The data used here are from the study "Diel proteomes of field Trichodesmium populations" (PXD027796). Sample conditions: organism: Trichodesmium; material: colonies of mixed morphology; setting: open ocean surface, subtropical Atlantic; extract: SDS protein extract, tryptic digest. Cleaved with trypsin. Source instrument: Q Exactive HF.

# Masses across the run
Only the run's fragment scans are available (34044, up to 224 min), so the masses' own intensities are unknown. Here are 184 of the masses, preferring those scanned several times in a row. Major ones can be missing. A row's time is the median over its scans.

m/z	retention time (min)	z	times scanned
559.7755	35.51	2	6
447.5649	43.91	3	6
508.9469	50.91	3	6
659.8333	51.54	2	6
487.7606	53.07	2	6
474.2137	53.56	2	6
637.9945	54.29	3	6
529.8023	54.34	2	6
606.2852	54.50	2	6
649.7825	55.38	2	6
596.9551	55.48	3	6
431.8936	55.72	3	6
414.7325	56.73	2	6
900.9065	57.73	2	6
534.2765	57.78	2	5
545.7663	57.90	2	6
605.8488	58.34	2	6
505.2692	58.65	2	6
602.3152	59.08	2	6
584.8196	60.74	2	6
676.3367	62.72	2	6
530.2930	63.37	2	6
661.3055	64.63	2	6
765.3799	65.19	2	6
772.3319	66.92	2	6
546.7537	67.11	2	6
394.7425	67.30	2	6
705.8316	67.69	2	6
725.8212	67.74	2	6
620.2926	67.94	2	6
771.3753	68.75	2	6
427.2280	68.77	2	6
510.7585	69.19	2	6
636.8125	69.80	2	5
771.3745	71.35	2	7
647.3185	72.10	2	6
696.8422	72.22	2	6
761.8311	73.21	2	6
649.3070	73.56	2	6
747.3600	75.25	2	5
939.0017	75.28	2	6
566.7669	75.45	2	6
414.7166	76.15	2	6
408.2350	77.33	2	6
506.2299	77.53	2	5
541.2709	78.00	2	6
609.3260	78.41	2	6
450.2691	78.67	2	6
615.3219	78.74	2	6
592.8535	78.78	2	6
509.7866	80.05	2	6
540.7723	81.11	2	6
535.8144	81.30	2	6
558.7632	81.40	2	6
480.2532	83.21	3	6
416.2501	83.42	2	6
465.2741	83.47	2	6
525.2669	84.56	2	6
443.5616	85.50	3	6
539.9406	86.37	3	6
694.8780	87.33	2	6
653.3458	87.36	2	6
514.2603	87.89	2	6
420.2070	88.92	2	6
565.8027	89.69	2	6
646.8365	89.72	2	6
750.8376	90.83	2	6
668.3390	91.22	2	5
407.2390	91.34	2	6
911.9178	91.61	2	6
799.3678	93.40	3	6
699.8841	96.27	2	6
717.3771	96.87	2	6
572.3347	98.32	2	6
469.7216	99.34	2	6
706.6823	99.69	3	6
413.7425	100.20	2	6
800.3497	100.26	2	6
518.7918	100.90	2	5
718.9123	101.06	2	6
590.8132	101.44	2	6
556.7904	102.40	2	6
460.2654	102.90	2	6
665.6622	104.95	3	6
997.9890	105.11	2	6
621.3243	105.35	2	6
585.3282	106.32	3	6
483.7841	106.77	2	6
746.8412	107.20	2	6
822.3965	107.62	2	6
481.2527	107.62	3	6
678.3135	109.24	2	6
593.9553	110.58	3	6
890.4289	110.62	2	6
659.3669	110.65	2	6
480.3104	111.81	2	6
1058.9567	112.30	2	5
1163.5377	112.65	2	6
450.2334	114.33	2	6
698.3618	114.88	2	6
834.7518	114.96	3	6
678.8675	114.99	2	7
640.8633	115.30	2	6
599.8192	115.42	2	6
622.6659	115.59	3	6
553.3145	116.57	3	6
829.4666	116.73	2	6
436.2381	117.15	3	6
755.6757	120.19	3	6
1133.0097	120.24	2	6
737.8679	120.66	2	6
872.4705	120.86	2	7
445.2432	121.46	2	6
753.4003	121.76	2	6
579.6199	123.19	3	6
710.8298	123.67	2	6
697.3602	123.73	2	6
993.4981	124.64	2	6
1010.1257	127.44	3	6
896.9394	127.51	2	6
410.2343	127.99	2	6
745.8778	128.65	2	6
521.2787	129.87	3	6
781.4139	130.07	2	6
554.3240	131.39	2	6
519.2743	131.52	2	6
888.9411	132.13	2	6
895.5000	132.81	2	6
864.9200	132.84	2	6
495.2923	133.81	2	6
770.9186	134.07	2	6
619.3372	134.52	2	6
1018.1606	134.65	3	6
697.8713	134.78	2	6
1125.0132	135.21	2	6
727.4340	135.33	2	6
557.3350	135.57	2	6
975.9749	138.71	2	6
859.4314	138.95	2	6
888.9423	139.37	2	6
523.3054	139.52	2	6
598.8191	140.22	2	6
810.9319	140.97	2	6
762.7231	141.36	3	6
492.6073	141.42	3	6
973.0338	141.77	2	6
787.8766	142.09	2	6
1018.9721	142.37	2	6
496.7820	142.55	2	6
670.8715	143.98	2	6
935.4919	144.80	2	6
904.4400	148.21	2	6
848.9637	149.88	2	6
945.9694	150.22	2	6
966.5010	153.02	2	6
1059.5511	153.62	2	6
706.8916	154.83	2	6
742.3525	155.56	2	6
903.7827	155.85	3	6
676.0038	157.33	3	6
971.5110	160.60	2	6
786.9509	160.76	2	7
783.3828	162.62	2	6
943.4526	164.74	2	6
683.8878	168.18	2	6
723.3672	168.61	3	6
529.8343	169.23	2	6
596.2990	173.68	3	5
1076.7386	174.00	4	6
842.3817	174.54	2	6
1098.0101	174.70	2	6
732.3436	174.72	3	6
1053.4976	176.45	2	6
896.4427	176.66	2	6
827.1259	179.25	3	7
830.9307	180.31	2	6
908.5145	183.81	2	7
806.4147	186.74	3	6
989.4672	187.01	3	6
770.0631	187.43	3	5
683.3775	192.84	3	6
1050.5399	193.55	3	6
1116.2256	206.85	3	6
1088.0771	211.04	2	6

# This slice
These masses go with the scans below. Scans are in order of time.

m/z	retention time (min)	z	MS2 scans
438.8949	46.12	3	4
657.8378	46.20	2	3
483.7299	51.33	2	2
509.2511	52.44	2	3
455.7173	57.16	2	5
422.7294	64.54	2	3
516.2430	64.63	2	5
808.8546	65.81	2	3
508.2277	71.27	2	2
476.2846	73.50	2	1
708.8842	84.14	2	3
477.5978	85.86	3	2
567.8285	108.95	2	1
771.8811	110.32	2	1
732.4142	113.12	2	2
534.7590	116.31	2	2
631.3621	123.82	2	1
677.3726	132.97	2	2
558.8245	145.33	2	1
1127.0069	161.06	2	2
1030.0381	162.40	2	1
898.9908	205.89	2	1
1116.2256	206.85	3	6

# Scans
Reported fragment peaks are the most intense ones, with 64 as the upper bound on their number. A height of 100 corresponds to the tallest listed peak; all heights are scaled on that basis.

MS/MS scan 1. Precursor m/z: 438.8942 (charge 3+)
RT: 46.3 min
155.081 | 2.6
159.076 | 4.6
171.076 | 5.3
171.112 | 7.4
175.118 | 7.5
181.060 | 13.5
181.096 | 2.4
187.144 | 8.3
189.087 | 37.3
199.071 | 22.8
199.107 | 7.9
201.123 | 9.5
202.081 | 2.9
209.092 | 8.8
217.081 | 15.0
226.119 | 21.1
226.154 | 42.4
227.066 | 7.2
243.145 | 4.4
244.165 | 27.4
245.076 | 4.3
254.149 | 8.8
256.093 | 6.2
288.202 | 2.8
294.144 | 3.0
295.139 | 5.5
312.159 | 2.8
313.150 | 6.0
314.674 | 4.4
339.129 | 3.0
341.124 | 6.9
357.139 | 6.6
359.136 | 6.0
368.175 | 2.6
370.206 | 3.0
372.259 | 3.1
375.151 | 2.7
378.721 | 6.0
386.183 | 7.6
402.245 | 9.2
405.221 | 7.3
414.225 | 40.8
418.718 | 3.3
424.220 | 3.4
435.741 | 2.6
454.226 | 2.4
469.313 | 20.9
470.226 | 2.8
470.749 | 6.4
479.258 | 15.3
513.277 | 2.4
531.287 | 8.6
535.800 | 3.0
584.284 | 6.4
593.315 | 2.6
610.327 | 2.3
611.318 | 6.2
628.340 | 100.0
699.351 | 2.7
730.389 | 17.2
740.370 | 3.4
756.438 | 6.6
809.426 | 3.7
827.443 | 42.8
Likeliest peptide: EDLSNKPENIR - 0.99
Identified fragments: 175.118 y1, 288.202 y2, 402.245 y3, 531.287 y4, 628.340 y5, 314.674 y5^2+, 756.438 y6, 378.721 y6^2+, 435.741 y7^2+, 479.258 y8^2+, 535.800 y9^2+, 593.315 y10^2+, 245.076 b2, 513.277 y4-H2O, 610.327 y5-H2O, 611.318 y5-NH3, 370.206 y6-NH3^2+, 470.749 y8-NH3^2+, 227.066 b2-H2O, 217.081 a2, 454.226 int(PENI)

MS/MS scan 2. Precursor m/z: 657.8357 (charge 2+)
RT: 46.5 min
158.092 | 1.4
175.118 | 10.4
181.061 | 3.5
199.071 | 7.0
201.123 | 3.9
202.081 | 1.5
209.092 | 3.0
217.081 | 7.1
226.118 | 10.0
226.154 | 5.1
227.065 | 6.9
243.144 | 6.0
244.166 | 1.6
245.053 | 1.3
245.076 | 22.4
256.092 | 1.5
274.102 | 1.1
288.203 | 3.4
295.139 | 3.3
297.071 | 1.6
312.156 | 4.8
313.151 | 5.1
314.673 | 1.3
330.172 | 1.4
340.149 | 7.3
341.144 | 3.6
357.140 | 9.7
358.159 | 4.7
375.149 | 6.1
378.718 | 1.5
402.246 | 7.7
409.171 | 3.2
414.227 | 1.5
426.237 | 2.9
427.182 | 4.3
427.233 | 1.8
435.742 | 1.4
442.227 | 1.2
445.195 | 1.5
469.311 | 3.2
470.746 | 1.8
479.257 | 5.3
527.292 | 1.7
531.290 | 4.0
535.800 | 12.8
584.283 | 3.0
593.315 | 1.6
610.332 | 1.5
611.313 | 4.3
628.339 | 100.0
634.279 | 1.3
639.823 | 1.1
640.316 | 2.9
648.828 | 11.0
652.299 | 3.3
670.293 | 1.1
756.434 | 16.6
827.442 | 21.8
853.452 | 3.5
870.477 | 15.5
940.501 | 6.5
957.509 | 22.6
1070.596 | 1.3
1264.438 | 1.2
Same neutral mass as scan 1, at another charge and at about the same time. The peaks in common include scan 1's y5, y5^2+, y6, y6^2+, y7^2+, y8^2+, y9^2+ and y10^2+.
Likeliest peptide: EDLSNKPENIR - 0.99
Identified fragments: 175.118 y1, 288.203 y2, 402.246 y3, 531.290 y4, 628.339 y5, 314.673 y5^2+, 756.434 y6, 378.718 y6^2+, 870.477 y7, 435.742 y7^2+, 957.509 y8, 479.257 y8^2+, 1070.596 y9, 535.800 y9^2+, 593.315 y10^2+, 245.076 b2, 358.159 b3, 445.195 b4, 158.092 y1-NH3, 610.332 y5-H2O, 611.313 y5-NH3, 853.452 y7-NH3, 427.233 y7-NH3^2+, 470.746 y8-NH3^2+, 527.292 y9-NH3^2+, 227.065 b2-H2O, 340.149 b3-H2O, 427.182 b4-H2O, 217.081 a2, 648.828 p-H2O^2+, 201.123 int(LS), 202.081 int(SN), 226.154 int(KP), 243.144 int(NK), 341.144 int(PEN)

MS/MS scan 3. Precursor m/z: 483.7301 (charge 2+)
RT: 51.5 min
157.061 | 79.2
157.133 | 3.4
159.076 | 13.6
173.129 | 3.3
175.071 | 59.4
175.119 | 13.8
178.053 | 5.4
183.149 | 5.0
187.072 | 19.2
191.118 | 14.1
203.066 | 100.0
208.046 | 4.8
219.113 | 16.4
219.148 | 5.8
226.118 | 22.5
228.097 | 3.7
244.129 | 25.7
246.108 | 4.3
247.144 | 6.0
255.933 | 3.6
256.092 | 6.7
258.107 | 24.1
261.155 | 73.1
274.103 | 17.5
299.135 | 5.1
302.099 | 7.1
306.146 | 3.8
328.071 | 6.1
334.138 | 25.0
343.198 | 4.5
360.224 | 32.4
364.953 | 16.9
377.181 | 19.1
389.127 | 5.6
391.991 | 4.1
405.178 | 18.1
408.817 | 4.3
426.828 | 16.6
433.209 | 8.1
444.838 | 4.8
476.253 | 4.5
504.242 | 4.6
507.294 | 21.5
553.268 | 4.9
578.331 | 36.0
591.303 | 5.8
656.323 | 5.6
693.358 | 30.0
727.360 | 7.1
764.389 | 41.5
Likeliest peptide: SDADAFVNK - 0.99
Identified fragments: 261.155 y2, 360.224 y3, 507.294 y4, 578.331 y5, 693.358 y6, 764.389 y7, 203.066 b2, 274.103 b3, 389.127 b4, 244.129 y2-NH3, 343.198 y3-NH3, 256.092 b3-H2O, 175.071 a2, 246.108 a3, 159.076 int(DA-CO), 187.072 int(DA), 191.118 int(AF-CO), 219.113 int(AF), 219.148 int(FV-CO), 247.144 int(FV), 258.107 int(ADA), 302.099 int(DAD), 334.138 int(DAF), 405.178 int(ADAF), 433.209 int(DAFV)

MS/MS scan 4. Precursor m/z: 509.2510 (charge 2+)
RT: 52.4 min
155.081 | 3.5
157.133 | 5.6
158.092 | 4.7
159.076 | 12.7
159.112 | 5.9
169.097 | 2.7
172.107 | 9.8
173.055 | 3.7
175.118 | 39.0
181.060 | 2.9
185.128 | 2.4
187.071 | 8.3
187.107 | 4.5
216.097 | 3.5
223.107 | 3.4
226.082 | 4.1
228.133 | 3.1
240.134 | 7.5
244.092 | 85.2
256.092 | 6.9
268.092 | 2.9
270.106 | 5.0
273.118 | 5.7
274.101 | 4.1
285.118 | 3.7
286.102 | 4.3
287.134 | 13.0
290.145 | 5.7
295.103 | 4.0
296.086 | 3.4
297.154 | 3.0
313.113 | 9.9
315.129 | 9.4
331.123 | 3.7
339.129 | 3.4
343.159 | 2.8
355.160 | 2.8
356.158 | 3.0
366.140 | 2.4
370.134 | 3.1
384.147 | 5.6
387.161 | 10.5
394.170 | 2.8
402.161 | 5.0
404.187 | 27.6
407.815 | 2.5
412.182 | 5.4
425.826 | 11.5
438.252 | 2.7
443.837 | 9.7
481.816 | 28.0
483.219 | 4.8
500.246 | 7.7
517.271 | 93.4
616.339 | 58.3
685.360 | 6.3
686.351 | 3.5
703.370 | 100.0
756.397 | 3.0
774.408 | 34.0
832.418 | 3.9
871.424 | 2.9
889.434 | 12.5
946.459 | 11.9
Likeliest peptide: AGDASVLNDR - 0.99
Identified fragments: 175.118 y1, 290.145 y2, 404.187 y3, 517.271 y4, 616.339 y5, 703.370 y6, 774.408 y7, 889.434 y8, 946.459 y9, 244.092 b3, 315.129 b4, 402.161 b5, 158.092 y1-NH3, 273.118 y2-NH3, 387.161 y3-NH3, 685.360 y6-H2O, 686.351 y6-NH3, 756.397 y7-H2O, 871.424 y8-H2O, 226.082 b3-H2O, 384.147 b5-H2O, 483.219 b6-H2O, 216.097 a3, 287.134 a4, 500.246 p-H2O^2+, 159.076 int(AS), 159.112 int(SV-CO), 169.097 int(SV-H2O), 173.055 int(GD), 187.071 int(DA), 187.107 int(SV), 228.133 int(LN), 256.092 int(DAS-H2O), 274.101 int(DAS), 331.123 int(GDAS), 343.159 int(LND)

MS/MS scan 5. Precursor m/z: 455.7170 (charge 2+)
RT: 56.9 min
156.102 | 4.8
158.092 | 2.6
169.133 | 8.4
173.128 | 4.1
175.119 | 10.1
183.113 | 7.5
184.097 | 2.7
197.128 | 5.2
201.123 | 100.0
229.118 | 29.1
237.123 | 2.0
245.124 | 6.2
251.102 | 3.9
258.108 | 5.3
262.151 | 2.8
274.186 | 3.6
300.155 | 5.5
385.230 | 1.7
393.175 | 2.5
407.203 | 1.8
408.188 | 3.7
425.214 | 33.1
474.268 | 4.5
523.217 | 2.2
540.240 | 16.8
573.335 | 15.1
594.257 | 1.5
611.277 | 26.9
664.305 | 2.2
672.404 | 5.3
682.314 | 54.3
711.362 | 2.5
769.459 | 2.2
Likeliest peptide: DLAADYSR - 0.99
Identified fragments: 175.119 y1, 262.151 y2, 425.214 y3, 540.240 y4, 611.277 y5, 682.314 y6, 229.118 b2, 300.155 b3, 158.092 y1-NH3, 245.124 y2-NH3, 407.203 y3-H2O, 408.188 y3-NH3, 523.217 y4-NH3, 594.257 y5-NH3, 664.305 y6-H2O, 201.123 a2, 251.102 int(YS), 258.108 int(AAD)

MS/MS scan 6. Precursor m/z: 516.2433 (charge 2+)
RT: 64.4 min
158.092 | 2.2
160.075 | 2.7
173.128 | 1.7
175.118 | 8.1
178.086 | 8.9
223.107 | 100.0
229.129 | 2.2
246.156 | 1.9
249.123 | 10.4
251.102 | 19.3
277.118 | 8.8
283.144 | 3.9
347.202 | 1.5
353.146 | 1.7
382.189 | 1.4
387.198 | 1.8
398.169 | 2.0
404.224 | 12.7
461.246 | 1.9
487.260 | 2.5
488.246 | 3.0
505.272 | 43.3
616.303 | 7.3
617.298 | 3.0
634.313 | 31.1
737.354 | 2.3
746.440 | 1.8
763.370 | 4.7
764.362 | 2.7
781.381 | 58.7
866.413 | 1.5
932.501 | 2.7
Likeliest peptide: SYFETGTAR - 0.99
Identified fragments: 175.118 y1, 246.156 y2, 347.202 y3, 404.224 y4, 505.272 y5, 634.313 y6, 781.381 y7, 251.102 b2, 398.169 b3, 158.092 y1-NH3, 229.129 y2-NH3, 387.198 y4-NH3, 487.260 y5-H2O, 488.246 y5-NH3, 616.303 y6-H2O, 763.370 y7-H2O, 382.189 y7-H2O^2+, 223.107 a2, 249.123 int(FE-CO), 277.118 int(FE)

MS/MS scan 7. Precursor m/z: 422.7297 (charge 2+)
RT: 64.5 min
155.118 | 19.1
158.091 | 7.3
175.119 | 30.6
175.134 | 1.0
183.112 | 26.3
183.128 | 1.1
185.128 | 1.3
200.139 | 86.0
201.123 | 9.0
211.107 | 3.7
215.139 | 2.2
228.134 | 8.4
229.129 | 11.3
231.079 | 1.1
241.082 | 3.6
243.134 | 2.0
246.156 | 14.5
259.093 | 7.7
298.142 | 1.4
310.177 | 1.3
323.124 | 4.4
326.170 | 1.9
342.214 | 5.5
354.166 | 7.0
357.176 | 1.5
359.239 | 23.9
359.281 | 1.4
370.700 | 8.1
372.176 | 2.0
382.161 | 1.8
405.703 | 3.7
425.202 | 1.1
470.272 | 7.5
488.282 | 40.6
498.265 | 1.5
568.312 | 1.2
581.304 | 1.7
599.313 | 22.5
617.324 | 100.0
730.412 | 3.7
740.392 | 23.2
Likeliest peptide: NIEELAR - 0.95
Identified fragments: 175.119 y1, 246.156 y2, 359.239 y3, 488.282 y4, 617.324 y5, 730.412 y6, 228.134 b2, 357.176 b3, 158.091 y1-NH3, 229.129 y2-NH3, 342.214 y3-NH3, 470.272 y4-H2O, 211.107 b2-NH3, 200.139 a2, 185.128 int(LA), 215.139 int(IE-CO), 241.082 int(EE-H2O), 243.134 int(IE), 259.093 int(EE), 354.166 int(IEE-H2O), 372.176 int(IEE)

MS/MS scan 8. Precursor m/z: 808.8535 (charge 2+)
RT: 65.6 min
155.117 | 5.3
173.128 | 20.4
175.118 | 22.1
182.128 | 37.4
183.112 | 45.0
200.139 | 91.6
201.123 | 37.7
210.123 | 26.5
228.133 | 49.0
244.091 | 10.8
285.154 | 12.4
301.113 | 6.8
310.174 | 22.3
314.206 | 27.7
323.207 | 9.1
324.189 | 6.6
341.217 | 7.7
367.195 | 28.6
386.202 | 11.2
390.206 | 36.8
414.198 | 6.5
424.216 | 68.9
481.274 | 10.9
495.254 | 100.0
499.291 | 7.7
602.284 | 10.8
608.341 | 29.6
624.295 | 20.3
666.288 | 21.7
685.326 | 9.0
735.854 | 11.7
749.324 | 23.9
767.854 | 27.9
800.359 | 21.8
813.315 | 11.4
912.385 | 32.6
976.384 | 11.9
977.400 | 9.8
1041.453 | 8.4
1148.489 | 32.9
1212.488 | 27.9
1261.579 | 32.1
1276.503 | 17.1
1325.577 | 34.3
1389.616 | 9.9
Likeliest peptide: QVLGNEYM[Oxidation]M[Oxidation]ESQR - 0.99
Identified fragments: 175.118 y1, 390.206 y3, 666.288 y5, 813.315 y6, 976.384 y7, 1276.503 y10, 228.133 b2, 341.217 b3, 602.284 y5-CH4SO, 749.324 y6-CH4SO, 912.385 y7-CH4SO, 1212.488 y10-CH4SO, 1325.577 y11-CH4SO, 210.123 b2-H2O, 323.207 b3-H2O, 324.189 b3-NH3, 495.254 b5-NH3, 624.295 b6-NH3, 200.139 a2, 285.154 int(LGN), 301.113 int(GNE), 414.198 int(LGNE)

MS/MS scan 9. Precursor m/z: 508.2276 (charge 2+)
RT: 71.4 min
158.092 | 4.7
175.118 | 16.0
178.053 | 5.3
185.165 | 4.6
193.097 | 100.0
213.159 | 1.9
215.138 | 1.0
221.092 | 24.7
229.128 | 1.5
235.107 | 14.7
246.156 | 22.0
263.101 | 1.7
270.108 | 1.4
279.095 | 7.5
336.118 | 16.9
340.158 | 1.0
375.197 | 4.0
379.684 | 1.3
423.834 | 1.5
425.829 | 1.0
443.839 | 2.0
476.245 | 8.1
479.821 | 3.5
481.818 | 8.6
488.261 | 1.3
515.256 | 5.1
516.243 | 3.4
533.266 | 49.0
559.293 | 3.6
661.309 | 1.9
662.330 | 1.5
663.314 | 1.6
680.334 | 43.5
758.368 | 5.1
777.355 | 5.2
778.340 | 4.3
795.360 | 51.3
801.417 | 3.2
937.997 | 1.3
Likeliest peptide: GYDFGTEAR - 0.99
Identified fragments: 175.118 y1, 246.156 y2, 375.197 y3, 476.245 y4, 533.266 y5, 680.334 y6, 795.360 y7, 221.092 b2, 336.118 b3, 158.092 y1-NH3, 229.128 y2-NH3, 515.256 y5-H2O, 516.243 y5-NH3, 662.330 y6-H2O, 663.314 y6-NH3, 777.355 y7-H2O, 778.340 y7-NH3, 193.097 a2, 235.107 int(DF-CO), 263.101 int(DF), 279.095 int(YD)

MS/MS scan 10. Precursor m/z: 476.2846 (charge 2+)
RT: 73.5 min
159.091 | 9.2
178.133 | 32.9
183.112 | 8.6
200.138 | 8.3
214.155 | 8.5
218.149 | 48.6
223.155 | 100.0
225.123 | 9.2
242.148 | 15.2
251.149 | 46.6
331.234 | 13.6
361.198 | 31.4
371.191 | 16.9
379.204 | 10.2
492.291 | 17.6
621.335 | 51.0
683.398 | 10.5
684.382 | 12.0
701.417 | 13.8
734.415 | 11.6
Likeliest peptide: HIQLELAK - 0.99
Identified fragments: 218.149 y2, 331.234 y3, 701.417 y6, 251.149 b2, 379.204 b3, 492.291 b4, 621.335 b5, 734.415 b6, 200.138 y2-H2O, 361.198 b3-H2O, 223.155 a2, 214.155 int(IQ-CO), 242.148 int(IQ), 371.191 int(QLE)

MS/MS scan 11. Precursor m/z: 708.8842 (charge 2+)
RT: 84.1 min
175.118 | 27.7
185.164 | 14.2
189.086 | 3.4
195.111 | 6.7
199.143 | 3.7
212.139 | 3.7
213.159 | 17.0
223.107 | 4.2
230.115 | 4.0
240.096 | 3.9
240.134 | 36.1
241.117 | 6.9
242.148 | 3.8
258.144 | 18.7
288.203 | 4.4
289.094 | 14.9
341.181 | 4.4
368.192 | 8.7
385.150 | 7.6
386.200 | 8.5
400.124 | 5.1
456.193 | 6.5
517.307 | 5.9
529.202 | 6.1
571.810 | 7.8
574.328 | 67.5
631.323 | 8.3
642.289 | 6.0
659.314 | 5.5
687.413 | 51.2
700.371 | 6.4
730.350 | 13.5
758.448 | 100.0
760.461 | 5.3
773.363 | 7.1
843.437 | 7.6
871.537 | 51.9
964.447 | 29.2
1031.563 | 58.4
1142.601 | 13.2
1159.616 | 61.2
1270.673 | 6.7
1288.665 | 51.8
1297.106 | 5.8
Likeliest peptide: KEQC[Carbamidomethyl]LALGTQLR - 0.99
Identified fragments: 175.118 y1, 288.203 y2, 517.307 y4, 574.328 y5, 687.413 y6, 758.448 y7, 871.537 y8, 1031.563 y9, 1159.616 y10, 1288.665 y11, 258.144 b2, 386.200 b3, 659.314 b5, 730.350 b6, 843.437 b7, 1142.601 y10-NH3, 240.134 b2-H2O, 241.117 b2-NH3, 368.192 b3-H2O, 529.202 b4-NH3, 642.289 b5-NH3, 631.323 a5, 700.371 p-NH3^2+, 230.115 int(TQ), 242.148 int(QL), 289.094 int(QC[Carbamidomethyl])

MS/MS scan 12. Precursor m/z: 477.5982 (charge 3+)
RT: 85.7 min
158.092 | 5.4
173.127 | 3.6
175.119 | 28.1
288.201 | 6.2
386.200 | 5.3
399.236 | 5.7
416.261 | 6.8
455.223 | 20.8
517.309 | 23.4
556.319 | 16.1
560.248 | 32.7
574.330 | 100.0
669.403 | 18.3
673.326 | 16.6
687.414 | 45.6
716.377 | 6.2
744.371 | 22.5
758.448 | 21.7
Compared with scan 11, the neutral mass is about 14.02 Da heavier. The peaks in common include scan 11's b3, y1, y2, y4, y5, y6 and y7. Shifted by that mass: scan 11's b5 to 673.326, b6 to 744.371.
Likeliest peptide: KEQC[Propionamide]LALGTQLR - 0.90
Identified fragments: 175.119 y1, 288.201 y2, 416.261 y3, 517.309 y4, 574.330 y5, 687.414 y6, 758.448 y7, 386.200 b3, 560.248 b4, 673.326 b5, 744.371 b6, 158.092 y1-NH3, 399.236 y3-NH3, 556.319 y5-H2O, 669.403 y6-H2O, 716.377 a6

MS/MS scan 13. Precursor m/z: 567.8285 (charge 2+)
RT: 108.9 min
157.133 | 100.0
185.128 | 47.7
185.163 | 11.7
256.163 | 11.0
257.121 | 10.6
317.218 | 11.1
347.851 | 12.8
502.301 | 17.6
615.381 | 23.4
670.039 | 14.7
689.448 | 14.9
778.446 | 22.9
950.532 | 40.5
Likeliest peptide: AIATYLGQAVK - 0.99
Identified fragments: 317.218 y3, 502.301 y5, 615.381 y6, 778.446 y7, 950.532 y9, 185.128 b2, 256.163 b3, 157.133 a2

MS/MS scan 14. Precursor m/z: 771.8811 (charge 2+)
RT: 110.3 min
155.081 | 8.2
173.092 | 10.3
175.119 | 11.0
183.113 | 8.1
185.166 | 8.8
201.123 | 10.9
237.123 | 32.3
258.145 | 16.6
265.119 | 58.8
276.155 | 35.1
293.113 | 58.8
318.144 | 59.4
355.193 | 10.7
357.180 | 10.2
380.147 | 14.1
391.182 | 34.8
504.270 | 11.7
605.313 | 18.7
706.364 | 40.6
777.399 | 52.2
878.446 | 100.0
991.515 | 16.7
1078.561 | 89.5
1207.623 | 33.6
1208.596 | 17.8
Likeliest peptide: ATYESLTATTLDEK - 0.99
Identified fragments: 276.155 y2, 391.182 y3, 504.270 y4, 605.313 y5, 706.364 y6, 777.399 y7, 878.446 y8, 1078.561 y10, 173.092 b2, 258.145 y2-H2O, 155.081 b2-H2O, 318.144 b3-H2O, 183.113 int(SL-H2O), 201.123 int(SL), 237.123 int(TY-CO), 265.119 int(TY), 293.113 int(YE), 380.147 int(YES)

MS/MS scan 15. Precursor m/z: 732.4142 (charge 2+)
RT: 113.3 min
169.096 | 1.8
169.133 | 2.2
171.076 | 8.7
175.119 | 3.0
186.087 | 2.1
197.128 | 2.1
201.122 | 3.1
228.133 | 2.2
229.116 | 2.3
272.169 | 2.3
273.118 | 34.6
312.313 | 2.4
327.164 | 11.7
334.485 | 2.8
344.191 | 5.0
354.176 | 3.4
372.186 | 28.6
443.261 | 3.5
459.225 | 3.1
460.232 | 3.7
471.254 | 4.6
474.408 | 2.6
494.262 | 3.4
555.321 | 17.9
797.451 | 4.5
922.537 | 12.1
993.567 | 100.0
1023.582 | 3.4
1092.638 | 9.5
Likeliest peptide: SGQVVPVIEPVSPR - 0.99
Identified fragments: 175.119 y1, 272.169 y2, 555.321 y5, 797.451 y7, 993.567 y9, 1092.638 y10, 273.118 b3, 372.186 b4, 471.254 b5, 354.176 b4-H2O, 344.191 a4, 443.261 a5, 169.133 int(VP-CO), 186.087 int(GQ), 197.128 int(VP), 228.133 int(QV)

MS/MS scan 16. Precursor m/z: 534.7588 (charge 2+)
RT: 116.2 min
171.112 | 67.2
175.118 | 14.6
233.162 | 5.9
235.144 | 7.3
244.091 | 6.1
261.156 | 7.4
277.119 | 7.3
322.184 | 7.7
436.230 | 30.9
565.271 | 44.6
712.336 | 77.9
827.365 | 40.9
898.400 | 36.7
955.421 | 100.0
Likeliest peptide: unknown

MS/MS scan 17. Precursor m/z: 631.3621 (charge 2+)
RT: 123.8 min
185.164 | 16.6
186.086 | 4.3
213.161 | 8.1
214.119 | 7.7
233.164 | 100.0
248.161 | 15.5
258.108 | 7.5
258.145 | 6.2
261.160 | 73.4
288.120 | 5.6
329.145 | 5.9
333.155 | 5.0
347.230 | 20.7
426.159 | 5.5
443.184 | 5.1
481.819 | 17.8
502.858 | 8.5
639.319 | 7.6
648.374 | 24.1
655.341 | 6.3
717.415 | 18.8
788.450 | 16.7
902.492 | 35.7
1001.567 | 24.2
Likeliest peptide: FLVNAGEAIVTK - 0.99
Identified fragments: 248.161 y2, 347.230 y3, 717.415 y7, 788.450 y8, 902.492 y9, 1001.567 y10, 261.160 b2, 233.164 a2, 185.164 int(LV-CO), 186.086 int(NA), 213.161 int(LV), 214.119 int(VN), 258.108 int(AGE), 329.145 int(AGEA)

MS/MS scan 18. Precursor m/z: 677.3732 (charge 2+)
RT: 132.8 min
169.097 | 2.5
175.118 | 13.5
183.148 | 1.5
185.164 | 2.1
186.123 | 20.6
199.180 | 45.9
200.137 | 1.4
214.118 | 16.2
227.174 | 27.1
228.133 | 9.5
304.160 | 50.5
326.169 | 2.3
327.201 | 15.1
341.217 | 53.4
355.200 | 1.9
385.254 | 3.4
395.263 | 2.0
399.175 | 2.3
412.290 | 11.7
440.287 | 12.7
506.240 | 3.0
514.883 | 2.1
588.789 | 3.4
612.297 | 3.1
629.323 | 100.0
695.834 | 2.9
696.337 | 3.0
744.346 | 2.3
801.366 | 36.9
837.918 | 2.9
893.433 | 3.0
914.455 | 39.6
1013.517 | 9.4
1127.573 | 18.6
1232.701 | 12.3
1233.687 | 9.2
Likeliest peptide: IINVIGDPIDER - 0.99
Identified fragments: 175.118 y1, 304.160 y2, 629.323 y5, 744.346 y6, 801.366 y7, 914.455 y8, 1013.517 y9, 1127.573 y10, 227.174 b2, 341.217 b3, 440.287 b4, 612.297 y5-NH3, 199.180 a2, 412.290 a4, 186.123 int(NV-CO), 200.137 int(IN-CO), 214.118 int(NV), 228.133 int(IN), 326.169 int(DPI), 327.201 int(INV)

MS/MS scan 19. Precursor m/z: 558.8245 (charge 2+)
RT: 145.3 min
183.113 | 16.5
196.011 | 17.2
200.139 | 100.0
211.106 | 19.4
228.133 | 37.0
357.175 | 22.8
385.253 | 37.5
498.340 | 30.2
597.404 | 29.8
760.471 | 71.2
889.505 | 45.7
Likeliest peptide: NLEYVLPIR - 0.99
Identified fragments: 385.253 y3, 498.340 y4, 597.404 y5, 760.471 y6, 889.505 y7, 228.133 b2, 357.175 b3, 211.106 b2-NH3, 200.139 a2

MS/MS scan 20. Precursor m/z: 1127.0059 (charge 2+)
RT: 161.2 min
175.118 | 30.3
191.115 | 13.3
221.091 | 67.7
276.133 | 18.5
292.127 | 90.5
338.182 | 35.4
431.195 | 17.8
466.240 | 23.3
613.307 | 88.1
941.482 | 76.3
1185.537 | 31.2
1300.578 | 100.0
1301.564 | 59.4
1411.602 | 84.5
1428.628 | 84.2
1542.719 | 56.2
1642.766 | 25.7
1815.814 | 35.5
Likeliest peptide: YGAFGDTIQDEDQTVFQYR - 0.99
Identified fragments: 175.118 y1, 338.182 y2, 466.240 y3, 613.307 y4, 941.482 y7, 1185.537 y9, 1300.578 y10, 1428.628 y11, 1642.766 y13, 221.091 b2, 292.127 b3, 1411.602 y11-NH3, 276.133 int(FQ)

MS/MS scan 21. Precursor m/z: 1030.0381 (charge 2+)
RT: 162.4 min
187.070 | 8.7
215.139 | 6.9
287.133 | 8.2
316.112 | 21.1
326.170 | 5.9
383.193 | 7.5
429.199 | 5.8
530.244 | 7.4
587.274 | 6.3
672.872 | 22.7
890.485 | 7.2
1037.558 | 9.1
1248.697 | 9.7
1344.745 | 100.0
Likeliest peptide: ADELTGQPPIFGGSTGGLLTK - 0.90
Identified fragments: 890.485 y10, 1037.558 y11, 1344.745 y14, 672.872 y14^2+, 187.070 b2, 316.112 b3, 429.199 b4, 530.244 b5, 587.274 b6, 215.139 int(LT), 287.133 int(TGQ)

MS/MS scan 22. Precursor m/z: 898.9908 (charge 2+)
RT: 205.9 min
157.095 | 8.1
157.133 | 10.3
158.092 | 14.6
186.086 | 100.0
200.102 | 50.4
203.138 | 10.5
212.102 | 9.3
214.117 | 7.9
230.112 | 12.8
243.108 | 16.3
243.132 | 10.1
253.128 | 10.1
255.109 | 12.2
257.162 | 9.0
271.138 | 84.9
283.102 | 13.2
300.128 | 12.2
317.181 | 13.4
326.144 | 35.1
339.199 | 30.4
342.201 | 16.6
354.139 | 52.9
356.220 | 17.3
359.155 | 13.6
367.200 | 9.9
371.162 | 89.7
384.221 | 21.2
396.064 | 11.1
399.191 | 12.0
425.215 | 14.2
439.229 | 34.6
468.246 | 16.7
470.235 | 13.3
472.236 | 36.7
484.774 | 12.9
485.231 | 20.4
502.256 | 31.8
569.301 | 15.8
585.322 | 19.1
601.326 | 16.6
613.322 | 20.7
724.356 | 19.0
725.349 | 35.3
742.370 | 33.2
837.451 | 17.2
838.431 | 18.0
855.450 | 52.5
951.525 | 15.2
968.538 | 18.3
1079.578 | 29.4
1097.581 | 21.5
Likeliest peptide: QAAITQEILEVVGGANAL - 0.99
Identified fragments: 203.138 y2, 317.181 y3, 502.256 y6, 601.326 y7, 200.102 b2, 271.138 b3, 384.221 b4, 613.322 b6, 742.370 b7, 855.450 b8, 968.538 b9, 1097.581 b10, 485.231 y6-NH3, 253.128 b3-H2O, 367.200 b4-NH3, 468.246 b5-NH3, 724.356 b7-H2O, 725.349 b7-NH3, 837.451 b8-H2O, 838.431 b8-NH3, 1079.578 b10-H2O, 157.095 int(VG), 158.092 int(AN-CO), 186.086 int(AN), 212.102 int(TQ-H2O), 214.117 int(VGG), 230.112 int(TQ), 243.108 int(GAN), 243.132 int(EI), 300.128 int(GGAN), 342.201 int(LEV), 359.155 int(TQE), 472.236 int(ITQE)

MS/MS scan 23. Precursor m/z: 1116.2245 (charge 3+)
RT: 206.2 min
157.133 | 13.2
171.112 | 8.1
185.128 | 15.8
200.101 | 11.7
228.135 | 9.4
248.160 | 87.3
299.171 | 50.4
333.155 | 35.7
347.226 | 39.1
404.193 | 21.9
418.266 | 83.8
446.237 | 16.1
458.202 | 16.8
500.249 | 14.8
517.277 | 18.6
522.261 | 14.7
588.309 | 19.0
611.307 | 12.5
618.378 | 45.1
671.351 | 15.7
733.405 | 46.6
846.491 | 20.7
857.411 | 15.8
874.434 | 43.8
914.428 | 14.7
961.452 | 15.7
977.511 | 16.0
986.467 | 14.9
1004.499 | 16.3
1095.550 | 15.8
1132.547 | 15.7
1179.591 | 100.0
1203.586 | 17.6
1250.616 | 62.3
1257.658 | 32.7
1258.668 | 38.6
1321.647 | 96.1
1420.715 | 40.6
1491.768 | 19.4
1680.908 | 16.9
Likeliest peptide: ALNFAATNAFQAAQTFSTAVAAGM[Oxidation]ELDSIAVTK - 0.99
Identified fragments: 248.160 y2, 347.226 y3, 418.266 y4, 618.378 y6, 733.405 y7, 846.491 y8, 1179.591 y11, 1250.616 y12, 1321.647 y13, 1420.715 y14, 1491.768 y15, 185.128 b2, 299.171 b3, 446.237 b4, 517.277 b5, 588.309 b6, 874.434 b9, 1257.658 y13-CH4SO, 500.249 b5-NH3, 671.351 b7-H2O, 857.411 b9-NH3, 1132.547 b11-NH3, 1203.586 b12-NH3, 157.133 a2, 171.112 int(AV), 200.101 int(QA), 228.135 int(LN), 333.155 int(NFA), 404.193 int(NFAA), 1258.668 y13-CH4SO 13C

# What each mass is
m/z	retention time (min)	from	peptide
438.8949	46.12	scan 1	EDLSNKPENIR
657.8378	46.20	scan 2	EDLSNKPENIR
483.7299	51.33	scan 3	SDADAFVNK
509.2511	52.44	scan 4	AGDASVLNDR
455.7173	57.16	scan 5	DLAADYSR
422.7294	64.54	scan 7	NIEELAR
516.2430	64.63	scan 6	SYFETGTAR
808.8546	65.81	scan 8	QVLGNEYM[Oxidation]M[Oxidation]ESQR
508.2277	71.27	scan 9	GYDFGTEAR
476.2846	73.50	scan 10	HIQLELAK
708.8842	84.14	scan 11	KEQC[Carbamidomethyl]LALGTQLR
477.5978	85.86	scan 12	KEQC[Propionamide]LALGTQLR
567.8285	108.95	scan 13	AIATYLGQAVK
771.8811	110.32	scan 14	ATYESLTATTLDEK
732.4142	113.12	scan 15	SGQVVPVIEPVSPR
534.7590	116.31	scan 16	no label
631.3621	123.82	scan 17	FLVNAGEAIVTK
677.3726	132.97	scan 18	IINVIGDPIDER
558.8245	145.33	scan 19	NLEYVLPIR
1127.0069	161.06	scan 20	YGAFGDTIQDEDQTVFQYR
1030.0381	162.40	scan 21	ADELTGQPPIFGGSTGGLLTK
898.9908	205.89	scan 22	QAAITQEILEVVGGANAL
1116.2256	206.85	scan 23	ALNFAATNAFQAAQTFSTAVAAGM[Oxidation]ELDSIAVTK